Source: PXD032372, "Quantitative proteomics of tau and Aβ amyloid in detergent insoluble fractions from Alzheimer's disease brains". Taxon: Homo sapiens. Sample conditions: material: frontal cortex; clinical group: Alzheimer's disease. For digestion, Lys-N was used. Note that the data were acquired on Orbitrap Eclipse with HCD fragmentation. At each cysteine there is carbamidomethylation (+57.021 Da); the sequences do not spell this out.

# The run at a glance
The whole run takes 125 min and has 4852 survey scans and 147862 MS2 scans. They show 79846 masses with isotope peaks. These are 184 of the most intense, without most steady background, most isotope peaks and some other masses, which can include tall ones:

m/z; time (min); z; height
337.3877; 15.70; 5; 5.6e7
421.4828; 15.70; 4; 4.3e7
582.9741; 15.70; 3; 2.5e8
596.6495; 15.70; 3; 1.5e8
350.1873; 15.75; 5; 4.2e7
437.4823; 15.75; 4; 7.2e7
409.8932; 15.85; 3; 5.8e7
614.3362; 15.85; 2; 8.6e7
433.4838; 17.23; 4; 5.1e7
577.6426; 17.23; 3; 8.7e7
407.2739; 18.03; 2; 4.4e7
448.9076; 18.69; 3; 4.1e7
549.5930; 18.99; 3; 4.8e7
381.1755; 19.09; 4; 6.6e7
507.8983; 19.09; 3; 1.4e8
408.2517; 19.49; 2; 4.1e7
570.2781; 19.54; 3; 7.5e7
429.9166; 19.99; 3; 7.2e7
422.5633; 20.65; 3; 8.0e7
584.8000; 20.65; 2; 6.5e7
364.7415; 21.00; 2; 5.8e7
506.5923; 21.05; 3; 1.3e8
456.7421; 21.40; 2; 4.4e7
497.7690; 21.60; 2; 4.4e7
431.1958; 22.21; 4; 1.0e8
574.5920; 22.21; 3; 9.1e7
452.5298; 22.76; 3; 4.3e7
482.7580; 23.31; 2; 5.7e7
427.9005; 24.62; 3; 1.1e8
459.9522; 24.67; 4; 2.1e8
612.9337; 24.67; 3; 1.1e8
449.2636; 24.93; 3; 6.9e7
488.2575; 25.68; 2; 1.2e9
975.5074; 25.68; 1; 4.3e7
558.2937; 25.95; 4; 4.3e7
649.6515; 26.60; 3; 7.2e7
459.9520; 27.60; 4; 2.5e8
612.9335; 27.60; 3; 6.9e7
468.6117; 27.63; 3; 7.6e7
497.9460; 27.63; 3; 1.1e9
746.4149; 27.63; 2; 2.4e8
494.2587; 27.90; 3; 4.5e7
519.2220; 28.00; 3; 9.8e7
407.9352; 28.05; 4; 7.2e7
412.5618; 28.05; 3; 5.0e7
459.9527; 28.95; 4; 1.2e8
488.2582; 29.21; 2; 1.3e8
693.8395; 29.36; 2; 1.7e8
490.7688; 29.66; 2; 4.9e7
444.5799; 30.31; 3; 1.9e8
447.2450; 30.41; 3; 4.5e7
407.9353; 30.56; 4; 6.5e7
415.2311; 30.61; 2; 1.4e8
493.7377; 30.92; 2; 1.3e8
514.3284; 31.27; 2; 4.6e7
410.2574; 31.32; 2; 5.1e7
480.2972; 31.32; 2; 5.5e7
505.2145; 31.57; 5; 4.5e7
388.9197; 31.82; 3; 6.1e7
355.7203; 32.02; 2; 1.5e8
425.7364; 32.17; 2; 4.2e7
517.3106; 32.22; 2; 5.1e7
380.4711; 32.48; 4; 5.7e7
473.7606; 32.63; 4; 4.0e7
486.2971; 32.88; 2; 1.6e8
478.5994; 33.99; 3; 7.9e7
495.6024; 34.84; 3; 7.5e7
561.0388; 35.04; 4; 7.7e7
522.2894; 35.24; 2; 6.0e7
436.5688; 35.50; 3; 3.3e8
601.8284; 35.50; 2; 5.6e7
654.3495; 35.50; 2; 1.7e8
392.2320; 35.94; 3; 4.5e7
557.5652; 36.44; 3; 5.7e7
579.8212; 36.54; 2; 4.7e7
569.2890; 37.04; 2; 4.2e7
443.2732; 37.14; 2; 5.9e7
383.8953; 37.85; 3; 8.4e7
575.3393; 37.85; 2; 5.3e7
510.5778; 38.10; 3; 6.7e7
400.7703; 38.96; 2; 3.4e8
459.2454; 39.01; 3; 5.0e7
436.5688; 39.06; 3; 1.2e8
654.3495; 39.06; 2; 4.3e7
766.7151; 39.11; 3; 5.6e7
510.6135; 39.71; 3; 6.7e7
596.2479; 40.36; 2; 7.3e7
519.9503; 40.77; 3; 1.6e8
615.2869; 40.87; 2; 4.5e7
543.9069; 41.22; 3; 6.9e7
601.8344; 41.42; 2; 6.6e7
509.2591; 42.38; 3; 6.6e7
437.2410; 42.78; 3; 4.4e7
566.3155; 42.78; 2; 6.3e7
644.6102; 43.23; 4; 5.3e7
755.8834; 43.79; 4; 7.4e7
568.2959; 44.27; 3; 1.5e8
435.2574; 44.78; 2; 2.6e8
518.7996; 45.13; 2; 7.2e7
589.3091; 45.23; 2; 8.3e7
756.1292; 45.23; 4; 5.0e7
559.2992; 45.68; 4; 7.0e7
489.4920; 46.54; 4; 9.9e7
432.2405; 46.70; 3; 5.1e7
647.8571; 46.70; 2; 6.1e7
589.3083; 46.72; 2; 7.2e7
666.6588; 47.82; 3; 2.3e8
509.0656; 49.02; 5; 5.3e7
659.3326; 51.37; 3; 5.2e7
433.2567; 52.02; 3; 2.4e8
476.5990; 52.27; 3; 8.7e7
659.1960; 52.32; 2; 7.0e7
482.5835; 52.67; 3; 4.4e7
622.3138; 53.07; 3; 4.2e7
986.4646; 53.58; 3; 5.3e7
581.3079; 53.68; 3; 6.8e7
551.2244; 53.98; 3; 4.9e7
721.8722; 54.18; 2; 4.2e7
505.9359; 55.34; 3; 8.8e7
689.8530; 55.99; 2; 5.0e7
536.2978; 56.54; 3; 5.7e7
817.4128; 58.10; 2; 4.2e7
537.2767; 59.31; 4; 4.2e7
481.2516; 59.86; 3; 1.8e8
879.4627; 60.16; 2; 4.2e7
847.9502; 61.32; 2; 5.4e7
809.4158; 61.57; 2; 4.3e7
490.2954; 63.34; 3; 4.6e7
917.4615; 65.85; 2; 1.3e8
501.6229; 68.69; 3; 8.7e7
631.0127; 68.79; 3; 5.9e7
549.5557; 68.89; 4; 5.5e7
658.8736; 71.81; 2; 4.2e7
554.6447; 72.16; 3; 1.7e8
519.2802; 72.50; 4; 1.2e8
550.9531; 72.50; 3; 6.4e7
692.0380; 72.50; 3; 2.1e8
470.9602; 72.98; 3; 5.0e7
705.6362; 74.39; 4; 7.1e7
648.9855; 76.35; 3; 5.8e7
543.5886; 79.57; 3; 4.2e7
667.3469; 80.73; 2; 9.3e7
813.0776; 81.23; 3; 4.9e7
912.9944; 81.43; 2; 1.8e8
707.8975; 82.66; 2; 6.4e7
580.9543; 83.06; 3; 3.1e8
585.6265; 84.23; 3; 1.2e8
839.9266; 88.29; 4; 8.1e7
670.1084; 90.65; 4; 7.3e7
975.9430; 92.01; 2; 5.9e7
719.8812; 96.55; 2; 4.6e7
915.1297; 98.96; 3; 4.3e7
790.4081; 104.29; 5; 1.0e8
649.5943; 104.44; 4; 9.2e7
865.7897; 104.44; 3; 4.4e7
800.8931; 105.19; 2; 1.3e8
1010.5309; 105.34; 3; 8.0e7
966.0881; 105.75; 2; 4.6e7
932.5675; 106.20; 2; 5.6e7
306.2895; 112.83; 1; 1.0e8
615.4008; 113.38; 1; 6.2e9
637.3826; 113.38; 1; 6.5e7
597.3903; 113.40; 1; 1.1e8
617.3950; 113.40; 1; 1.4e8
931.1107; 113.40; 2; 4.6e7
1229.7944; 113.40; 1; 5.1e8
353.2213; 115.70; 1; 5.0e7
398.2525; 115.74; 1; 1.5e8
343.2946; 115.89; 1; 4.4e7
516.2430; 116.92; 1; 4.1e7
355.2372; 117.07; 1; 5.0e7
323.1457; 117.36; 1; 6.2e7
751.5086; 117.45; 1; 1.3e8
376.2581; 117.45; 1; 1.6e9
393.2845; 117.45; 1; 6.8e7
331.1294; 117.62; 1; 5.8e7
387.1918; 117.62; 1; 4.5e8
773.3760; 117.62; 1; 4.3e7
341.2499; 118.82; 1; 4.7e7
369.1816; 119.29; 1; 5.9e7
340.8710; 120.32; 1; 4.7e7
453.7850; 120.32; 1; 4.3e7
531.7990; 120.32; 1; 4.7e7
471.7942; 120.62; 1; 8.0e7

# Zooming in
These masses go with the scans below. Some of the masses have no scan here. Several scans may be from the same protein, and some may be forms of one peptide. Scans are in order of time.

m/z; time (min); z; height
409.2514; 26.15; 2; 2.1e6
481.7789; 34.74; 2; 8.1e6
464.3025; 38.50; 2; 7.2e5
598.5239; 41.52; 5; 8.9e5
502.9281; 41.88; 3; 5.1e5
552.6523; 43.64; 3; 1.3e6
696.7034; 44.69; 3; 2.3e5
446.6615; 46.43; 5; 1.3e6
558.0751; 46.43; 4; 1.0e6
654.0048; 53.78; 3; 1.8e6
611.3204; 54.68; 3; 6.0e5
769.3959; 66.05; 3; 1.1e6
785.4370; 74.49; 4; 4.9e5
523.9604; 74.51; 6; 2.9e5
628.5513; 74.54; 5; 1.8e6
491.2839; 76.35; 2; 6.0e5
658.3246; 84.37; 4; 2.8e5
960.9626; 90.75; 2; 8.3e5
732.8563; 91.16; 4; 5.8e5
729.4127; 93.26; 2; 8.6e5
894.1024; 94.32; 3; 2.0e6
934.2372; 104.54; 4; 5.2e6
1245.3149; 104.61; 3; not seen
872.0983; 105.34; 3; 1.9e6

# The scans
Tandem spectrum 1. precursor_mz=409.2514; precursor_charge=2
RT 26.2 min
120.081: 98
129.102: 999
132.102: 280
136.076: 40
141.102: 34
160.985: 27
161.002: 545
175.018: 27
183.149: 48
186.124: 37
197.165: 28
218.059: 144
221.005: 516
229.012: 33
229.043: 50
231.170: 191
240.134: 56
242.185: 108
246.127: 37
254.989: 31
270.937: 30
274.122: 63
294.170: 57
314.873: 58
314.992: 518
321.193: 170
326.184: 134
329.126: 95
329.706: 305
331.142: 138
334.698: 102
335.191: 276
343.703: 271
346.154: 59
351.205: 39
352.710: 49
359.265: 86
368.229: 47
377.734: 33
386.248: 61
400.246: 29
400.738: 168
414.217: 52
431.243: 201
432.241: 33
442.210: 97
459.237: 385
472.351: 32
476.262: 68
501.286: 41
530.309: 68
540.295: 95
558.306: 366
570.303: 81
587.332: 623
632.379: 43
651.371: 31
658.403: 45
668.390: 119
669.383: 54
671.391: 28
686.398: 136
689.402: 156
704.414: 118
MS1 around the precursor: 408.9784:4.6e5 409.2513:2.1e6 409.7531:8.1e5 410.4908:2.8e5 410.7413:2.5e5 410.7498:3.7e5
Identified fragments: 132.10 (y1 +L), 231.17 (y2 +V), 359.27 (y3 +K), 472.35 (y4 +I), 632.38 (y5 +C), 689.40 (y6 +G), 186.12 (b2 +KG), 346.15 (b3 +C), 459.24 (b4 +I), 587.33 (b5 +K), 294.17 (b5^2), 686.40 (b6 +V), 343.70 (b6^2), 329.13 (b3-NH3), 442.21 (b4-NH3), 570.30 (b5-NH3), 668.39 (b6-H2O), 669.38 (b6-NH3), 334.70 (b6-H2O^2), 335.19 (b6-NH3^2), 431.24 (a4), 658.40 (a6), 400.25 (precursor-H2O^2), 400.74 (precursor-NH3^2), 331.14 (GCI internal), 501.29 (CIKV internal)
ID: KGCIKVL
Certainty: strong, 95%
Alternative assignments: none found

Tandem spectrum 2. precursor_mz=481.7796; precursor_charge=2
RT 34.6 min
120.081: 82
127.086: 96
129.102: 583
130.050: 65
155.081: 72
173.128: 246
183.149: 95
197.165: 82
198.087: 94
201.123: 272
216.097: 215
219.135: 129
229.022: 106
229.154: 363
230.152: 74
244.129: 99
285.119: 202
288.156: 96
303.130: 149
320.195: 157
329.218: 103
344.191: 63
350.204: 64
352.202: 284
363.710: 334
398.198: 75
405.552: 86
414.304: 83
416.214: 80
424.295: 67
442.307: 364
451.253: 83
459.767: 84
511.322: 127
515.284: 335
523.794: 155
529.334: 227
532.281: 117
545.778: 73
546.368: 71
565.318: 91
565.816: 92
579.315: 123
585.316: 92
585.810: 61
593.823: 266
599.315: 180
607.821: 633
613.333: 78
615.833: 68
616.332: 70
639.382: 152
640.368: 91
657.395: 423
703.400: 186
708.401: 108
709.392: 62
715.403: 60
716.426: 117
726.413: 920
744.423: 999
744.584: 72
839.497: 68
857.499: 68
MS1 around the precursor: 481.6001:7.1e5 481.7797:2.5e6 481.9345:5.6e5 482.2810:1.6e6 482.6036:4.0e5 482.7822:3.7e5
Identified fragments: 219.14 (y2 +LS), 230.15 (b2 +KT), 329.22 (b3 +V), 442.31 (b4 +I), 529.33 (b5 +S), 657.40 (b6 +Q), 744.42 (b7 +S), 857.50 (b8 +L), 201.12 (y2-H2O), 288.16 (y3-H2O), 416.21 (y4-H2O), 616.33 (y6-H2O), 715.40 (y7-H2O), 424.30 (b4-H2O), 511.32 (b5-H2O), 639.38 (b6-H2O), 640.37 (b6-NH3), 320.20 (b6-H2O^2), 726.41 (b7-H2O), 363.71 (b7-H2O^2), 839.50 (b8-H2O), 716.43 (a7), 198.09 (SQ-H2O internal), 216.10 (SQ internal), 285.12 (SQS-H2O internal), 303.13 (SQS internal)
ID: KTVISQSLS
Certainty: very strong, 99%
Alternative assignments: none found

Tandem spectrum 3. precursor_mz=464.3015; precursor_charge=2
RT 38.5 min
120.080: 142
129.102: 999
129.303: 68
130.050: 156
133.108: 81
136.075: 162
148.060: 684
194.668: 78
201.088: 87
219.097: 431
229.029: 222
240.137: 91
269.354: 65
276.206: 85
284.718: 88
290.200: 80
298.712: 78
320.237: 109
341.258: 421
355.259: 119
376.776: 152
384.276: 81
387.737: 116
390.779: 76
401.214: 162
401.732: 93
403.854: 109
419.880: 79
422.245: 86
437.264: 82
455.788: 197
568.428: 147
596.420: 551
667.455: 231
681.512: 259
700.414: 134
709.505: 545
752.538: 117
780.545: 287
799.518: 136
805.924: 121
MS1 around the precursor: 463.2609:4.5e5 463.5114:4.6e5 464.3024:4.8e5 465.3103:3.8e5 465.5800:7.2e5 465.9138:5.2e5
Identified fragments: 148.06 (y1 +E), 219.10 (y2 +A), 799.52 (y7), 384.28 (b3 +KVR), 596.42 (b5 +LV), 298.71 (b5^2), 709.51 (b6 +I), 355.26 (b6^2), 780.55 (b7 +A), 390.78 (b7^2), 130.05 (y1-H2O), 201.09 (y2-H2O), 290.20 (b5-NH3^2), 568.43 (a5), 681.51 (a6), 455.79 (precursor-NH3^2)
ID: KVRLVIAE
Certainty: weak, 55%
Alternative assignments: KRVVLLAE, very weak, 35%
More than one sequence is compatible with the scan.

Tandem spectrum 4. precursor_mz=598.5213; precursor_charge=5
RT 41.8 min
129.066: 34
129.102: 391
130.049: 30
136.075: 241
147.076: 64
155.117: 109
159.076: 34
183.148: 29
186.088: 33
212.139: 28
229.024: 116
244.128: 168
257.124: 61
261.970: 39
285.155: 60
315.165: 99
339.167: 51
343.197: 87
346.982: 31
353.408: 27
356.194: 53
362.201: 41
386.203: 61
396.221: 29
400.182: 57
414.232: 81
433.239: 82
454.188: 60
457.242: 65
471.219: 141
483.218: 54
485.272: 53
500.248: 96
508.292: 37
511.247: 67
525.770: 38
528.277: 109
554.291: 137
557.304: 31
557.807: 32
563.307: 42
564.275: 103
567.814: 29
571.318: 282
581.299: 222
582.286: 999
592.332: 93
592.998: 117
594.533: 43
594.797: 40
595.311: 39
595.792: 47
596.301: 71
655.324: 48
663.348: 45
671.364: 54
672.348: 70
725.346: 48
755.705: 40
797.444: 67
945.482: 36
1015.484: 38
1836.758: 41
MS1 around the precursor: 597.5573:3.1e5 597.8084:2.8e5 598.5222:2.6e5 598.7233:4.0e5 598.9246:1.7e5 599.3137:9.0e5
Identified fragments: none made
ID: no confident match

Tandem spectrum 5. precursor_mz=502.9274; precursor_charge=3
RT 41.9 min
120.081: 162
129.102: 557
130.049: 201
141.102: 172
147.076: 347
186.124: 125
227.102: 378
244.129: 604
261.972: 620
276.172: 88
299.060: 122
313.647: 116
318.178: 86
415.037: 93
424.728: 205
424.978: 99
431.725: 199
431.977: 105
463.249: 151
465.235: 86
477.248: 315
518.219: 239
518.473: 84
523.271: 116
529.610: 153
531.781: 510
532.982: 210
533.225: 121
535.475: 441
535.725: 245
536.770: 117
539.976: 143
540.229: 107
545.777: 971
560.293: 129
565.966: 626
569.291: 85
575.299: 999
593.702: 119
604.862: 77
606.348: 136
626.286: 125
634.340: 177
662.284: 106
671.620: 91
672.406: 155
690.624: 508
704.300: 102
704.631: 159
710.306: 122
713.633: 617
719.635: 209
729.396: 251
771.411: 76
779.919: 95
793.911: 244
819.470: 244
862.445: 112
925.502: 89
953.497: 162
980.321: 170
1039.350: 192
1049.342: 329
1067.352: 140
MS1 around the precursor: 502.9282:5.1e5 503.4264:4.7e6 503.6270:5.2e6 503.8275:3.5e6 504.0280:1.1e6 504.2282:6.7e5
Identified fragments: 318.18 (y3 +KNG), 244.13 (b2 +KD), 626.29 (b6), 313.65 (b6^2), 465.24 (b9^2 +VGF), 227.10 (b2-NH3), 120.08 (immonium F)
ID: KDSTGHVGFIFKNG
Certainty: strong, 90%
Alternative assignments: none found

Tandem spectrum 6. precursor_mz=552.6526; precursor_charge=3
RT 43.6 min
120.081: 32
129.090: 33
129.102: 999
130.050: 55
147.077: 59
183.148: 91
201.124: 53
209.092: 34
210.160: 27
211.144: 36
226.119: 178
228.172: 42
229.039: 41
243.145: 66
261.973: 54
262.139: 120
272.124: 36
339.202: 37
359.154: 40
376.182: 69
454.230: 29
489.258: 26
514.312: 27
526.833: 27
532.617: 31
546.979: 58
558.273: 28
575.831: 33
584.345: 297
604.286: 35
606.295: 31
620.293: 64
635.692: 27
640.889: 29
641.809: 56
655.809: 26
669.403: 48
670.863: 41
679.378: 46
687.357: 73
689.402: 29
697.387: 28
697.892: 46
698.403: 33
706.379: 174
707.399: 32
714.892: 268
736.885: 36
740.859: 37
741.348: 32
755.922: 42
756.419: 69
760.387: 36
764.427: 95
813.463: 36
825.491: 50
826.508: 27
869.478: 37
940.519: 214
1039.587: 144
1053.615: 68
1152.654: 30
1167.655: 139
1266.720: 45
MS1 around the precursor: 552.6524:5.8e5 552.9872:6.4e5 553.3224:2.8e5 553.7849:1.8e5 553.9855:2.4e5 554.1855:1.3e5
Identified fragments: 262.14 (y2 +KD), 376.18 (y3 +N), 489.26 (y4 +I), 604.29 (y5 +D), 760.39 (y7 +GV), 679.38 (y13^2), 714.89 (y14^2 +A), 764.43 (y15^2 +V), 228.17 (b2 +KV), 526.83 (b11^2), 584.35 (b12^2 +D), 640.89 (b13^2 +I), 359.15 (y3-NH3), 670.86 (y13-NH3^2), 706.38 (y14-NH3^2), 755.92 (y15-NH3^2), 210.16 (b2-H2O), 211.14 (b2-NH3), 339.20 (b4-NH3), 575.83 (b12-NH3^2), 689.40 (b14-NH3^2), 546.98 (precursor-NH3^3), 272.12 (GVD internal), 756.42 (y15-NH3^2 13C)
ID: KVAGASRIIGVDINKD
Certainty: very strong, 99%
Alternative assignments: none found

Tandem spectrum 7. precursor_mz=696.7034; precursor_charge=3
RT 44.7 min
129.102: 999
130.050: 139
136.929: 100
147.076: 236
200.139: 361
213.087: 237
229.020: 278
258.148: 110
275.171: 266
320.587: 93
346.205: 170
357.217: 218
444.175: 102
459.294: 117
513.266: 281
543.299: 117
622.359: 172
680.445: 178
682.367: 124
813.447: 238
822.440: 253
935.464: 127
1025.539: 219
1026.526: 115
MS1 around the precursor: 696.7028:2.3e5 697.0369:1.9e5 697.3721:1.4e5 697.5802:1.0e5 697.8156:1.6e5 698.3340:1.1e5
Identified fragments: 147.08 (y1 +Q), 275.17 (y2 +K), 346.21 (y3 +A), 459.29 (y4 +I), 622.36 (y5 +Y), 822.44 (y7 +EA), 129.10 (b2^2 +KK), 813.45 (b7), 1025.54 (b9 +PD), 513.27 (b9^2), 130.05 (y1-NH3), 258.15 (y2-NH3), 682.37 (b6-NH3), 200.14 (AK internal), 213.09 (PD internal), 444.18 (AEEN internal)
ID: KKLAEENPDLQEAYIAKQ
Certainty: very strong, 99%
Alternative assignments: none found

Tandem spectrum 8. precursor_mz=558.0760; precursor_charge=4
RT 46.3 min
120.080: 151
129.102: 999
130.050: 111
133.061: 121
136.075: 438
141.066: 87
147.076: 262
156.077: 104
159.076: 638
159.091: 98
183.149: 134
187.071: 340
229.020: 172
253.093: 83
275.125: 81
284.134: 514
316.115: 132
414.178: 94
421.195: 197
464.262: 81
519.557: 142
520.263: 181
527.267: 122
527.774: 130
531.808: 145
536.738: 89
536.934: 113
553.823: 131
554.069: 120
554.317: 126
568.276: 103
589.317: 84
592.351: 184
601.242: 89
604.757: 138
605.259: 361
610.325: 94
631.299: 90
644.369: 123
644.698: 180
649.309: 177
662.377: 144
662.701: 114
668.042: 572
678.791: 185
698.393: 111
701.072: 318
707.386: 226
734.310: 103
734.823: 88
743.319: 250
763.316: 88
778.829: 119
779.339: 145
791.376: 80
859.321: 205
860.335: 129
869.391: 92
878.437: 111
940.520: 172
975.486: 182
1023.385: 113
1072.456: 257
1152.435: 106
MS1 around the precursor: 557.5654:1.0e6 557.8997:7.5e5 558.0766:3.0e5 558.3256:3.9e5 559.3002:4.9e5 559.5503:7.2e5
Identified fragments: 464.26 (y4), 592.35 (y5 +K), 707.39 (y6 +D), 531.81 (y9^2 +INK), 589.32 (y10^2 +D), 644.37 (y18^3), 668.04 (y19^3 +A), 701.07 (y20^3 +V), 553.82 (precursor-NH3^4), 120.08 (immonium F), 554.07 (precursor-NH3^4 13C), 554.32 (precursor-NH3^4 13C2), 644.70 (y18^3 13C)
ID: KVAGASRIIGVDINKDKFARA
Certainty: strong, 90%
Alternative assignments: none found

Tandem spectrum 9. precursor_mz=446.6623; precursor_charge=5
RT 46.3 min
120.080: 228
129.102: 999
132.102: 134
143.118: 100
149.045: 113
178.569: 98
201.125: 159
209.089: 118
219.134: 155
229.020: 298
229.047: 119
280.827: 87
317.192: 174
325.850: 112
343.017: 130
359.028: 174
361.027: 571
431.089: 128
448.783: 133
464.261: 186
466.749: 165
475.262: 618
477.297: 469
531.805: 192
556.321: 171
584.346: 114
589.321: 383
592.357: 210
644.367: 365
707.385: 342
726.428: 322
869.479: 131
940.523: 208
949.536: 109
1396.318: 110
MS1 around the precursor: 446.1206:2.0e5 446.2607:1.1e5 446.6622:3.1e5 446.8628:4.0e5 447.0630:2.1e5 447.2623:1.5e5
Same neutral mass as scan 8, at another charge and at about the same time. The peaks in common include that scan's y4, y5, y6, y9^2, y10^2 and y18^3.
Identified fragments: 317.19 (y3 +ARA), 464.26 (y4 +F), 592.36 (y5 +K), 707.39 (y6 +D), 949.54 (y8 +NK), 475.26 (y8^2), 531.81 (y9^2 +I), 589.32 (y10^2 +D), 644.37 (y18^3), 448.78 (b9^2), 477.30 (b10^2 +G), 584.35 (b12^2 +VD), 466.75 (y8-NH3^2), 120.08 (immonium F)
ID: KVAGASRIIGVDINKDKFARA
Certainty: very strong, 99%
Alternative assignments: none found

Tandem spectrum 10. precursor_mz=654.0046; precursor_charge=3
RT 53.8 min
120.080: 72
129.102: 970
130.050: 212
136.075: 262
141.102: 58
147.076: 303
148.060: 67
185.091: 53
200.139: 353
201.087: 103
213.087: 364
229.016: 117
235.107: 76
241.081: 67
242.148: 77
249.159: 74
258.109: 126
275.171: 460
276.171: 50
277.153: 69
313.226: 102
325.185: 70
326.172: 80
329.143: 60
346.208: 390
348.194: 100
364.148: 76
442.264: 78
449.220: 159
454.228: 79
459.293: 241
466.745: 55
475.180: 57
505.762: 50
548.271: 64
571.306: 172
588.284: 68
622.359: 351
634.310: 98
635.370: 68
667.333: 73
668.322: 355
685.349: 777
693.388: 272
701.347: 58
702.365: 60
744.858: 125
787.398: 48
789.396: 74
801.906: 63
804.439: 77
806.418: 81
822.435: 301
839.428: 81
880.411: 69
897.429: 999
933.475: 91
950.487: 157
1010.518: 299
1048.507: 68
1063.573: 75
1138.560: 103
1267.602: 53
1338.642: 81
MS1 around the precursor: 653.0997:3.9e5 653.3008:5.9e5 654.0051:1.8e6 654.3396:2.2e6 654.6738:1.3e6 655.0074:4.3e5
Compared with scan 7, this peptide measures about 128.10 Da lighter. The peaks in common include scan 7's y1, y2, y3, y4, y5 and y7. Moved by the same mass, divided by the ion's charge: scan 7's b7 to 685.35 (b6 here), b9 to 897.43 (b8 here), b9^2 to 449.22 (b8^2 here).
Identified fragments: 147.08 (y1 +Q), 275.17 (y2 +K), 346.21 (y3 +A), 459.29 (y4 +I), 622.36 (y5 +Y), 693.39 (y6 +A), 822.44 (y7 +E), 950.49 (y8 +Q), 1063.57 (y9 +L), 313.23 (b3 +KLA), 442.26 (b4 +E), 571.31 (b5 +E), 685.35 (b6 +N), 897.43 (b8 +PD), 449.22 (b8^2), 1010.52 (b9 +L), 505.76 (b9^2), 1138.56 (b10 +Q), 1267.60 (b11 +E), 634.31 (b11^2), 1338.64 (b12 +A), 130.05 (y1-NH3), 804.44 (y7-H2O), 933.48 (y8-NH3), 466.75 (y8-H2O^2), 277.15 (b5-H2O^2), 667.33 (b6-H2O), 668.32 (b6-NH3), 880.41 (b8-NH3), 185.09 (PD-CO internal), 200.14 (AK internal), 201.09 (AE internal), 213.09 (PD internal), 235.11 (AY internal), 242.15 (LQ internal), 258.11 (QE internal), 326.17 (PDL internal), 329.14 (QEA internal), 348.19 (AYI internal), 364.15 (EAY internal), 454.23 (PDLQ internal), 136.08 (immonium Y)
ID: KLAEENPDLQEAYIAKQ
Certainty: very strong, 99%
Alternative assignments: none found

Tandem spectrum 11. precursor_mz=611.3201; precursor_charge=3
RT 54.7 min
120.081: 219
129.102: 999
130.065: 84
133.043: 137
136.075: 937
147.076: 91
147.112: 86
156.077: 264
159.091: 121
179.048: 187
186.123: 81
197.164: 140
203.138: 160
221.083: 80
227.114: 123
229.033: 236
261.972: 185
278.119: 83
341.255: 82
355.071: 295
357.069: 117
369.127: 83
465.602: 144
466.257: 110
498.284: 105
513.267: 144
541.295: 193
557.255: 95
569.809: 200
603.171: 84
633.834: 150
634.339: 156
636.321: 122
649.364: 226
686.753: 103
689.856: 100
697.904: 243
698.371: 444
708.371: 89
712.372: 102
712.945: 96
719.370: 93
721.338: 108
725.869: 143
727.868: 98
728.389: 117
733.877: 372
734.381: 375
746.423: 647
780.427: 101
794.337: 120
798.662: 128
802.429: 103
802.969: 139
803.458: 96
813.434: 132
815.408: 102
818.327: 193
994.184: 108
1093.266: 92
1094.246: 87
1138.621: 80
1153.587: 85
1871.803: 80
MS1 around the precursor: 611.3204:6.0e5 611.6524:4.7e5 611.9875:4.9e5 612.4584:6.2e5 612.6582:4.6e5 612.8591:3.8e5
Compared with scan 7, the neutral mass is about 256.15 Da lighter. Recurring here: scan 7's b2^2, b7 and b9^2. Moved by the same mass: scan 7's y4 to 203.14 (y2 here).
Identified fragments: 203.14 (y2 +IA), 129.10 (b2^2 +KK), 813.43 (b7), 513.27 (b9^2 +PD), 1138.62 (b10 +L), 569.81 (b10^2), 633.83 (b11^2 +Q), 698.37 (b12^2 +E), 733.88 (b13^2 +A), 815.41 (b14^2 +Y), 689.86 (b12-NH3^2), 136.08 (immonium Y), 634.34 (b11^2 13C), 734.38 (b13^2 13C)
ID: KKLAEENPDLQEAYIA
Certainty: very strong, 99%
Alternative assignments: none found

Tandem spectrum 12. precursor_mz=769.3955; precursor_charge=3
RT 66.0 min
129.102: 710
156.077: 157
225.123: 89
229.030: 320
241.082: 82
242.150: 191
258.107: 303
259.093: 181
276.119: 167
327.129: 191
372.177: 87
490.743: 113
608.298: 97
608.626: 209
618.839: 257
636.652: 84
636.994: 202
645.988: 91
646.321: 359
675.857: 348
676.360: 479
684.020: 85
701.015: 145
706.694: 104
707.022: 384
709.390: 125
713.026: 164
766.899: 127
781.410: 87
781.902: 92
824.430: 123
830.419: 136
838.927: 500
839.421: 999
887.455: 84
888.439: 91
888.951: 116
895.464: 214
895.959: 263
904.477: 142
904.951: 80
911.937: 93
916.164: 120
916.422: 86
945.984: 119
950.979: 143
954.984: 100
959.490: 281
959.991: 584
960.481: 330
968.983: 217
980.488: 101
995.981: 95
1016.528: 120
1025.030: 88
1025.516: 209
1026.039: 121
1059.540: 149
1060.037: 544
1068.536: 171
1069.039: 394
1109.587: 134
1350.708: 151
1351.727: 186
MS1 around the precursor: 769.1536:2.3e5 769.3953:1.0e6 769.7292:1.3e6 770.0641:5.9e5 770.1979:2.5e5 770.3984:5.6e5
Identified fragments: 276.12 (y2 +QE), 1025.52 (y18^2), 618.84 (b12^2), 1350.71 (b13 +N), 675.86 (b13^2), 781.41 (b15^2 +PN), 838.93 (b16^2 +D), 895.46 (b17^2 +I), 959.49 (b18^2 +Q), 258.11 (y2-H2O), 259.09 (y2-NH3), 372.18 (y3-NH3), 830.42 (b16-NH3^2), 950.98 (b18-NH3^2), 327.13 (PND internal), 676.36 (b13^2 13C), 839.42 (b16^2 13C), 895.96 (b17^2 13C), 959.99 (b18^2 13C)
ID: KGAGPEIRDAIQNPNDIQLQE
Certainty: strong, 90%
Alternative assignments: none found

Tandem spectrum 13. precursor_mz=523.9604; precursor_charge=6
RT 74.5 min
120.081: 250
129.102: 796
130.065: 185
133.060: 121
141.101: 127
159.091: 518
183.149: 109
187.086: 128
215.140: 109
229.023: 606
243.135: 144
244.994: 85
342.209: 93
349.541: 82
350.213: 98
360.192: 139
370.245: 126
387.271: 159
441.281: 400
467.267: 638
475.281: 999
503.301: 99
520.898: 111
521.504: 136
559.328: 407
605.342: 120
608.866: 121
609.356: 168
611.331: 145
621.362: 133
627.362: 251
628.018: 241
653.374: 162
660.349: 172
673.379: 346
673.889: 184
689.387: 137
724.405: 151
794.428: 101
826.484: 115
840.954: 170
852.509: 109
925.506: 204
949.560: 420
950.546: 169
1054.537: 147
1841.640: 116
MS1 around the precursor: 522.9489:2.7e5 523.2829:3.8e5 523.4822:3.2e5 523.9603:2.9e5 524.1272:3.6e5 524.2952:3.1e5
Identified fragments: 387.27 (y3 +VRI), 653.37 (y5 +HE), 724.41 (y6 +A), 852.51 (y7 +K), 949.56 (y8 +P), 475.28 (y8^2), 349.54 (y9^3 +P), 559.33 (y10^2 +A), 608.87 (y11^2 +V), 673.38 (y12^2 +E), 370.25 (b4), 441.28 (b5 +A), 627.36 (b6 +W), 840.95 (b16^2), 609.36 (b6-H2O), 215.14 (IE-CO internal), 243.14 (IE internal), 660.35 (PPKAHE internal), 159.09 (immonium W)
ID: KAAVAWEAGKPLSIEEIEVAPPKAHEVRI
Certainty: strong, 90%
Alternative assignments: none found

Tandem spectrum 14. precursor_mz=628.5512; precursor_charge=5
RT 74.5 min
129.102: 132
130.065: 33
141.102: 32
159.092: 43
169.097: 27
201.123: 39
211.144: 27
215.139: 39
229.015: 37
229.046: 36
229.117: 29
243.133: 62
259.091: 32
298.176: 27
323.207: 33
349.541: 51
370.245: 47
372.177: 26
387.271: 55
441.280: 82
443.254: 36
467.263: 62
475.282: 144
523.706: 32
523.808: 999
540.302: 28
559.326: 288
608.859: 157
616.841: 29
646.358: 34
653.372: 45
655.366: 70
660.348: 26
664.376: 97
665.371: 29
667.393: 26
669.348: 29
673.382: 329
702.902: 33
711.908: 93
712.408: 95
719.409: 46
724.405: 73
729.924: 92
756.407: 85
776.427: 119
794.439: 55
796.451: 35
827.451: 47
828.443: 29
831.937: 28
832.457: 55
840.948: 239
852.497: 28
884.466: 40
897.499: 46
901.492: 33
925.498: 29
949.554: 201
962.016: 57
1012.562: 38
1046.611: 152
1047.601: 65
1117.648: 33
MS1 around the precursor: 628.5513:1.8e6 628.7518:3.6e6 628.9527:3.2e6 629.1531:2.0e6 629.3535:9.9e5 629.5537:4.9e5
The same neutral mass as scan 13, at another charge and at about the same time. The peaks in common include scan 13's y6, y7, y8, y8^2, y9^3, y10^2, y11^2 and y12^2.
Identified fragments: 387.27 (y3 +VRI), 653.37 (y5 +HE), 724.41 (y6 +A), 852.50 (y7 +K), 949.55 (y8 +P), 475.28 (y8^2), 1046.61 (y9 +P), 523.81 (y9^2), 349.54 (y9^3), 1117.65 (y10 +A), 559.33 (y10^2), 608.86 (y11^2 +V), 673.38 (y12^2 +E), 729.92 (y13^2 +I), 794.44 (y14^2 +E), 370.25 (b4), 441.28 (b5 +A), 756.41 (b7 +WE), 827.45 (b8 +A), 884.47 (b9 +G), 1012.56 (b10 +K), 655.37 (b13^2 +PLS), 711.91 (b14^2 +I), 776.43 (b15^2 +E), 840.95 (b16^2 +E), 897.50 (b17^2 +I), 962.02 (b18^2 +E), 664.38 (y12-H2O^2), 646.36 (b13-H2O^2), 702.90 (b14-H2O^2), 831.94 (b16-H2O^2), 141.10 (AP-CO internal), 169.10 (AP internal), 201.12 (LS internal), 211.14 (PL internal), 215.14 (IE-CO internal), 229.12 (EV internal), 243.13 (IE internal), 259.09 (EE internal), 298.18 (PLS internal), 323.21 (PPK internal), 372.18 (IEE internal), 540.30 (PLSIE internal), 660.35 (PPKAHE internal), 669.35 (PLSIEE internal), 159.09 (immonium W), 712.41 (b14^2 13C)
ID: KAAVAWEAGKPLSIEEIEVAPPKAHEVRI
Certainty: very strong, 99%
Alternative assignments: none found

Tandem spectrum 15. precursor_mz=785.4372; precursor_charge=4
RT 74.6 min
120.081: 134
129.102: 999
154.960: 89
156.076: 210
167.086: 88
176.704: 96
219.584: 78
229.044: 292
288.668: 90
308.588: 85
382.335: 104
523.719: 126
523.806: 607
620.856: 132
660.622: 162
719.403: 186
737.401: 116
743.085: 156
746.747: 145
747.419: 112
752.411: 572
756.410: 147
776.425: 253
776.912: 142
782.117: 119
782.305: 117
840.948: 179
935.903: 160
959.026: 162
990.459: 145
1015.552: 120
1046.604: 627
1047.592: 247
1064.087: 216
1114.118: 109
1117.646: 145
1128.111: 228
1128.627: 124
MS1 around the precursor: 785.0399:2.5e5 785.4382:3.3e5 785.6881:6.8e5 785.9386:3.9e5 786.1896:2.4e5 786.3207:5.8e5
Same neutral mass as scan 14, in a different charge state and at about the same time. Recurring here: that scan's b15^2, b16^2, y9, y9^2 and y10.
Identified fragments: 1046.60 (y9), 523.81 (y9^2), 1117.65 (y10 +A), 959.03 (y17^2), 1015.55 (y18^2 +L), 1064.09 (y19^2 +P), 776.43 (b15^2), 840.95 (b16^2 +E)
ID: KAAVAWEAGKPLSIEEIEVAPPKAHEVRI
Certainty: strong, 90%
Alternative assignments: none found

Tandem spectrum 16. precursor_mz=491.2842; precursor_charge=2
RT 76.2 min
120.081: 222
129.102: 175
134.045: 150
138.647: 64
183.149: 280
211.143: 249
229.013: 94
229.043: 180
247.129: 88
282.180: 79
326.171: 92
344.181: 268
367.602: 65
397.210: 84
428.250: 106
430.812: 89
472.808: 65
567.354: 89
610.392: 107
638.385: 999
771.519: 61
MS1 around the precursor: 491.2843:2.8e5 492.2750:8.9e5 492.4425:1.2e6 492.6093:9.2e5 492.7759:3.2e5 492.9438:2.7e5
Identified fragments: 134.05 (y1 +D), 247.13 (y2 +L), 344.18 (y3 +P), 567.35 (b5), 638.39 (b6 +A), 326.17 (y3-H2O), 397.21 (y4-H2O), 610.39 (a6), 183.15 (PL-CO internal), 211.14 (PL internal), 282.18 (PLA internal)
ID: KIDPLAPLD
Certainty: very strong, 99%
Alternative assignments: none found

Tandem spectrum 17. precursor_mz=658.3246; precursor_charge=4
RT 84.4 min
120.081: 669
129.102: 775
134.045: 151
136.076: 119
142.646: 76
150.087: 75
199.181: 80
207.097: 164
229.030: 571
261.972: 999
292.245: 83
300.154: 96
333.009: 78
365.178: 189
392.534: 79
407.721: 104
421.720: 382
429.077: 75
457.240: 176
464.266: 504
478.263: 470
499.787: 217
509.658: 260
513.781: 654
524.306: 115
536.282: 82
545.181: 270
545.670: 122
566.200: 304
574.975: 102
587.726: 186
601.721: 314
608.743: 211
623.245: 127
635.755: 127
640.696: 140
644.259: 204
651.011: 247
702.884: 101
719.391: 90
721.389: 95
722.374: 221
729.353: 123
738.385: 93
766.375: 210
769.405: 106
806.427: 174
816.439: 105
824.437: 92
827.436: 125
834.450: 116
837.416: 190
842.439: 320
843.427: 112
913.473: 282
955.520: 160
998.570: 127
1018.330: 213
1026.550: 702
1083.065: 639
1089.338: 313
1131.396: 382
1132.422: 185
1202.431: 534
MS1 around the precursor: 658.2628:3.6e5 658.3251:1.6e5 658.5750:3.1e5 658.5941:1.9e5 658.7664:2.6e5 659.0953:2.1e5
Identified fragments: 134.05 (y1 +D), 766.38 (y6), 837.42 (y7 +A), 806.43 (b7), 524.31 (b9^2 +QL), 702.88 (b12^2 +LED), 120.08 (immonium F), 136.08 (immonium Y)
ID: KIKSDYAQLLEDM[Oxidation]QNAFRSLED
Certainty: strong, 90%
Alternative assignments: none found

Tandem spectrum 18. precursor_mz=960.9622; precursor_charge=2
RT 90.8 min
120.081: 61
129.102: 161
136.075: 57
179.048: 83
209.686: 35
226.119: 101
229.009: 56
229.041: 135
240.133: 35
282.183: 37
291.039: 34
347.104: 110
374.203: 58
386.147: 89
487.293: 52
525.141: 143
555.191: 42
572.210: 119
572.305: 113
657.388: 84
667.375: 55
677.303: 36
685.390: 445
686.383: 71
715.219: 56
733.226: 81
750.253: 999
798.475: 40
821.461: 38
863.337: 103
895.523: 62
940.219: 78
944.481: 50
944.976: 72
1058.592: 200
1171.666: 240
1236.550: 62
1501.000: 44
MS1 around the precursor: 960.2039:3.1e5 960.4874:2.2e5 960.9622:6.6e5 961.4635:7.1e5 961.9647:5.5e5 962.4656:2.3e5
Identified fragments: 179.05 (y1 +C), 525.14 (y4 +CGE), 750.25 (y6 +PQ), 863.34 (y7 +I), 1236.55 (y10 +PLY), 572.31 (b6), 685.39 (b7 +I), 895.52 (b9 +PL), 1058.59 (b10 +Y), 1171.67 (b11 +I), 347.10 (y3-H2O), 733.23 (y6-NH3), 240.13 (b3-NH3), 667.38 (b7-H2O), 657.39 (a7), 226.12 (PQ internal), 386.15 (PQC internal), 487.29 (IPLY internal), 572.21 (PQCGE internal), 136.08 (immonium Y)
ID: KAGDTVIPLYIPQCGEC
Certainty: strong, 90%
Alternative assignments: none found

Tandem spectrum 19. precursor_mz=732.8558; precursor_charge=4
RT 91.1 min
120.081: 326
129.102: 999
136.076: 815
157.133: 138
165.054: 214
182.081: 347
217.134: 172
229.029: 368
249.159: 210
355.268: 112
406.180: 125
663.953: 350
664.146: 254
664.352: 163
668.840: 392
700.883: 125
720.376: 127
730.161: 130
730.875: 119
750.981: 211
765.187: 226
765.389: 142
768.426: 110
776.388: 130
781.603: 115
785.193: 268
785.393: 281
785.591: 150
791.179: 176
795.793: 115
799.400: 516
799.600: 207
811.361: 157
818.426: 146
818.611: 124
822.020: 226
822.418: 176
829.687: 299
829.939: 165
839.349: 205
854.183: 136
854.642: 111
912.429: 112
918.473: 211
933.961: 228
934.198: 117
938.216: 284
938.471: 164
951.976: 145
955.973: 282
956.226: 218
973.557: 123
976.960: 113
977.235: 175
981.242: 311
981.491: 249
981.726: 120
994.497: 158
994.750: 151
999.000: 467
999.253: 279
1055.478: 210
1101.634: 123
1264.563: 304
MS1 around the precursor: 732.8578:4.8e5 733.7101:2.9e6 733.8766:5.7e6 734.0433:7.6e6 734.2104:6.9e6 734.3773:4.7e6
Identified fragments: 182.08 (y1 +Y), 1264.56 (y9), 355.27 (b3 +KLI), 973.56 (b8), 1101.63 (b9 +Q), 700.88 (b12^2 +QNG), 120.08 (immonium F), 136.08 (immonium Y)
ID: KLIKDDFLQQNGYTPYDRFCPFY
Certainty: strong, 90%
Alternative assignments: none found

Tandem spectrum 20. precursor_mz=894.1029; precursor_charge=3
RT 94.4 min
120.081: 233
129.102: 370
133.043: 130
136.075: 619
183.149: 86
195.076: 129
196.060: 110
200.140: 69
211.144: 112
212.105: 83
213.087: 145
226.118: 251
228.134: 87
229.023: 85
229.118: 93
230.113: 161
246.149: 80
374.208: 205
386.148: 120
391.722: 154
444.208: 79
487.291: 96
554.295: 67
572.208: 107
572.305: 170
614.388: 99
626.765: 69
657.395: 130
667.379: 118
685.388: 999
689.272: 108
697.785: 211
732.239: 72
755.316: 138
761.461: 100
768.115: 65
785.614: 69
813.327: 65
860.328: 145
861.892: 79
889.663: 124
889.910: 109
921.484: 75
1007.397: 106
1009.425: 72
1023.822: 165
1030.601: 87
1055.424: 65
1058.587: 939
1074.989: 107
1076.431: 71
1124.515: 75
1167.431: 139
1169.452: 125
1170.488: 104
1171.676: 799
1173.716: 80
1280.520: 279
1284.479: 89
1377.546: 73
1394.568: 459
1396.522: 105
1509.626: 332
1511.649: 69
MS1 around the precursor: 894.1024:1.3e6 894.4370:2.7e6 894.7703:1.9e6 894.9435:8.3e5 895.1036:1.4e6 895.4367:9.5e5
Against scan 18, this peptide measures about 759.38 Da heavier. The peaks in common include that scan's b6, b7, b10 and b11. Moved by the same mass: that scan's y6 to 1509.63 (y12 here).
Identified fragments: 230.11 (y2 +NP), 1509.63 (y12), 755.32 (y12^2), 200.14 (b2 +KA), 572.31 (b6), 685.39 (b7 +I), 391.72 (b8^2 +P), 1058.59 (b10 +LY), 1171.68 (b11 +I), 212.11 (y2-H2O), 213.09 (y2-NH3), 1394.57 (y11-H2O), 697.79 (y11-H2O^2), 120.08 (b3-H2O^2), 554.30 (b6-H2O), 667.38 (b7-H2O), 657.40 (a7), 183.15 (IP-CO internal), 211.14 (IP internal), 226.12 (PQ internal), 228.13 (LN internal), 374.21 (PLY internal), 386.15 (PQC internal), 487.29 (IPLY internal), 572.21 (PQCGE internal), 732.24 (PQCGEC internal), 133.04 (immonium C(cam)), 136.08 (immonium Y)
ID: KAGDTVIPLYIPQCGECKFCLNP
Certainty: strong, 90%
Alternative assignments: none found

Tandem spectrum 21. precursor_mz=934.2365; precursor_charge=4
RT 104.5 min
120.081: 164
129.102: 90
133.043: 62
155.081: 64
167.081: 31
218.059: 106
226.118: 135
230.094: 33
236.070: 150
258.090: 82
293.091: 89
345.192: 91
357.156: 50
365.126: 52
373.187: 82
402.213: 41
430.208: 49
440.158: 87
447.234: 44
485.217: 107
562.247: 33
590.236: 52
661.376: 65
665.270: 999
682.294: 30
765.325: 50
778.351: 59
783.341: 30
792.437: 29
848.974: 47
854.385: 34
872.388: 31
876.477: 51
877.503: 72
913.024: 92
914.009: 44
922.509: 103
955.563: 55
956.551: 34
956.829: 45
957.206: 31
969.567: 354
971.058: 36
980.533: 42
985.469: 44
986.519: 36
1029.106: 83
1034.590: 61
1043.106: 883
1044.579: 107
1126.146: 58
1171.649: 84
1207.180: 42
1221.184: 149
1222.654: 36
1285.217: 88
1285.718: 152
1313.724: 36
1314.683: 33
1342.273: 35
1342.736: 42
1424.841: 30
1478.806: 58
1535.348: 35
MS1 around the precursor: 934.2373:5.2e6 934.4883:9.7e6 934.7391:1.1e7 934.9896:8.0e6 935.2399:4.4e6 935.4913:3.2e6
Identified fragments: 236.07 (y2 +CG), 293.09 (y3 +G), 440.16 (y4 +F), 665.27 (y7 +PGA), 778.35 (y8 +I), 661.38 (b6), 877.50 (b16^2), 913.02 (b17^2 +A), 969.57 (b18^2 +L), 1043.11 (b19^2 +F), 1171.65 (b21^2 +PC), 1221.18 (b22^2 +V), 1285.22 (b23^2 +Q), 1313.72 (b24^2 +G), 1478.81 (b28^2), 1535.35 (b29^2 +I), 218.06 (y2-H2O), 1034.59 (b19-NH3^2), 155.08 (PG internal), 226.12 (PGA internal), 230.09 (PC-CO internal), 258.09 (PC internal), 357.16 (PCV internal), 365.13 (FGC internal), 373.19 (PGAF internal), 430.21 (PGAFG internal), 485.22 (PCVQ internal), 590.24 (PGAFGC internal), 120.08 (immonium F), 133.04 (immonium C(cam)), 1285.72 (b23^2 13C)
ID: KLPANHPLLTGQRVLDALFPCVQGGTTAIPGAFGCG
Certainty: strong, 90%
Alternative assignments: none found

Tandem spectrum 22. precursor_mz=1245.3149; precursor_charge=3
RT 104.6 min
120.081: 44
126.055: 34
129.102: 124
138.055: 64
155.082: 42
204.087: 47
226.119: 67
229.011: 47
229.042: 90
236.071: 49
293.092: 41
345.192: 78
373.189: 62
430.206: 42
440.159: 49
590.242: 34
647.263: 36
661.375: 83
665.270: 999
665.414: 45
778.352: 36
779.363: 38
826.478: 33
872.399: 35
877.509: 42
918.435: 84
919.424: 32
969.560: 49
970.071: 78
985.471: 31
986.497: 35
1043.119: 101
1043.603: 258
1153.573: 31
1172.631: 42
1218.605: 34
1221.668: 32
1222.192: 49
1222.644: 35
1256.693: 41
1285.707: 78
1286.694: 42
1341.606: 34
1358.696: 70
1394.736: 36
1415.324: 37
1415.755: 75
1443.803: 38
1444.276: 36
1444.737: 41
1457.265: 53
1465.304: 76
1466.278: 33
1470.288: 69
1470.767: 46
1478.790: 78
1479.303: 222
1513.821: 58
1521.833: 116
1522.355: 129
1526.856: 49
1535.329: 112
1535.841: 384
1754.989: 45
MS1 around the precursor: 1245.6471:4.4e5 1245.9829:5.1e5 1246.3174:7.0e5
The same neutral mass as scan 21, at another charge and at about the same time. Recurring here: that scan's b19^2, b28^2, b29^2, y2, y3, y4, y7 and y8.
Identified fragments: 236.07 (y2 +CG), 293.09 (y3 +G), 440.16 (y4 +F), 665.27 (y7 +PGA), 778.35 (y8 +I), 661.38 (b6), 877.51 (b16^2), 969.56 (b18^2 +AL), 1043.12 (b19^2 +F), 1478.79 (b28^2), 1535.33 (b29^2 +I), 1470.29 (b28-NH3^2), 226.12 (PGA internal), 430.21 (PGAFG internal), 590.24 (PGAFGC internal), 120.08 (immonium F), 1479.30 (b28^2 13C), 1535.84 (b29^2 13C)
ID: KLPANHPLLTGQRVLDALFPCVQGGTTAIPGAFGCG
Certainty: strong, 90%
Alternative assignments: none found

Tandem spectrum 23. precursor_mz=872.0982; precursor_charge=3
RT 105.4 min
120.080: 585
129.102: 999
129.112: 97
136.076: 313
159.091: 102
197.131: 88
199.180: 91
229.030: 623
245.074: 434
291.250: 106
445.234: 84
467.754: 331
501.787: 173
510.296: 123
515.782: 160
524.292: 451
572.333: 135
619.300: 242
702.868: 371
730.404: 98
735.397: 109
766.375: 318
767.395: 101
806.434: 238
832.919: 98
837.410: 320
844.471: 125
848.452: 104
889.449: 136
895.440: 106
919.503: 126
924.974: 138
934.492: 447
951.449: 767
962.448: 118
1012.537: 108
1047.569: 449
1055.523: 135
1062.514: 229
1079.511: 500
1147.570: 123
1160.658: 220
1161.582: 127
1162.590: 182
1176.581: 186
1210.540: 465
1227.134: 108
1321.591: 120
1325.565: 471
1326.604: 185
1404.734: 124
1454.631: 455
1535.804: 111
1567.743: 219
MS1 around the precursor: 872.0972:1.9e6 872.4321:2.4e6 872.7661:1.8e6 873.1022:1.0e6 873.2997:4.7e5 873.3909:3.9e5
Against scan 17, this peptide measures about 16.00 Da lighter. Recurring here: scan 17's b7, b9^2, b12^2, y6 and y7.
Identified fragments: 619.30 (y5), 766.38 (y6 +F), 837.41 (y7 +A), 951.45 (y8 +N), 1079.51 (y9 +Q), 1210.54 (y10 +M), 1325.57 (y11 +D), 1454.63 (y12 +E), 572.33 (b5), 735.40 (b6 +Y), 806.43 (b7 +A), 934.49 (b8 +Q), 467.75 (b8^2), 1047.57 (b9 +L), 524.29 (b9^2), 1160.66 (b10 +L), 1404.73 (b12 +ED), 702.87 (b12^2), 1535.80 (b13 +M), 889.45 (b15^2 +QN), 924.97 (b16^2 +A), 1176.58 (b20^2), 245.07 (y2-H2O), 515.78 (b9-NH3^2), 120.08 (immonium F), 129.11 (immonium R), 136.08 (immonium Y)
ID: KIKSDYAQLLEDMQNAFRSLED
Certainty: very strong, 99%
Alternative assignments: none found

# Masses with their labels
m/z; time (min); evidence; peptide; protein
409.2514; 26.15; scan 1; KGCIKVL; CYRIA (or a close relative)
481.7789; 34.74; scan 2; KTVISQSLS; ATP6V1A
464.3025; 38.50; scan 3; KVRLVIAE (uncertain); GDAP1 (or a close relative), if the peptide is right
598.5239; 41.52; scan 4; unassigned; -
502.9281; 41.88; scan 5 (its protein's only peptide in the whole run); KDSTGHVGFIFKNG; SDCBP (rests on one peptide)
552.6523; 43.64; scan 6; KVAGASRIIGVDINKD; ADH5
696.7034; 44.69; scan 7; KKLAEENPDLQEAYIAKQ; GDAP1
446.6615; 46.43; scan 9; KVAGASRIIGVDINKDKFARA; ADH5
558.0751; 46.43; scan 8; KVAGASRIIGVDINKDKFARA; ADH5
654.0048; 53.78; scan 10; KLAEENPDLQEAYIAKQ; GDAP1
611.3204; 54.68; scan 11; KKLAEENPDLQEAYIA; GDAP1
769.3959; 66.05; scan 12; KGAGPEIRDAIQNPNDIQLQE; CYRIA
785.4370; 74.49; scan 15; KAAVAWEAGKPLSIEEIEVAPPKAHEVRI; ADH5
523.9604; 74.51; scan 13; KAAVAWEAGKPLSIEEIEVAPPKAHEVRI; ADH5
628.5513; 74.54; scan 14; KAAVAWEAGKPLSIEEIEVAPPKAHEVRI; ADH5
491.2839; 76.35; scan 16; KIDPLAPLD; ADH5
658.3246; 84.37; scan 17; KIKSDYAQLLEDM[Oxidation]QNAFRSLED; ATP6V1A
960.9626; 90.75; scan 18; KAGDTVIPLYIPQCGEC; ADH5
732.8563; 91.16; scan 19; KLIKDDFLQQNGYTPYDRFCPFY; ATP6V1A
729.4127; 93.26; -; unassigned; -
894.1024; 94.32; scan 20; KAGDTVIPLYIPQCGECKFCLNP; ADH5
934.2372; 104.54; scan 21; KLPANHPLLTGQRVLDALFPCVQGGTTAIPGAFGCG; ATP6V1A
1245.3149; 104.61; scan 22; KLPANHPLLTGQRVLDALFPCVQGGTTAIPGAFGCG; ATP6V1A
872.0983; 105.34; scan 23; KIKSDYAQLLEDMQNAFRSLED; ATP6V1A

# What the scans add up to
- Scans 1 and 12: 2 peptides of CYFIP-related Rac1 interactor A (CYRIA, Q9H0Q0). These scans cover residues 56-76 and 281-287 of its 323 residues. 1 of the peptides could also come from a close relative.
- Scans 2, 17, 19, 21, 22 and 23: 4 peptides of V-type proton ATPase catalytic subunit A (ATP6V1A, P38606). These scans cover residues 220-264, 513-535 and 596-617 of its 617 residues.
- Scans 6, 8, 9, 13, 14, 15, 16, 18 and 20: 6 peptides of Alcohol dehydrogenase class-3 (ADH5, P11766). These scans cover residues 9-37, 84-106, 159-167 and 212-232 of its 374 residues.
- Scans 7, 10 and 11: 3 peptides of Ganglioside-induced differentiation-associated protein 1 (GDAP1, Q8TB36). These scans cover residues 172-189 of its 358 residues. Scan 3 may belong here too.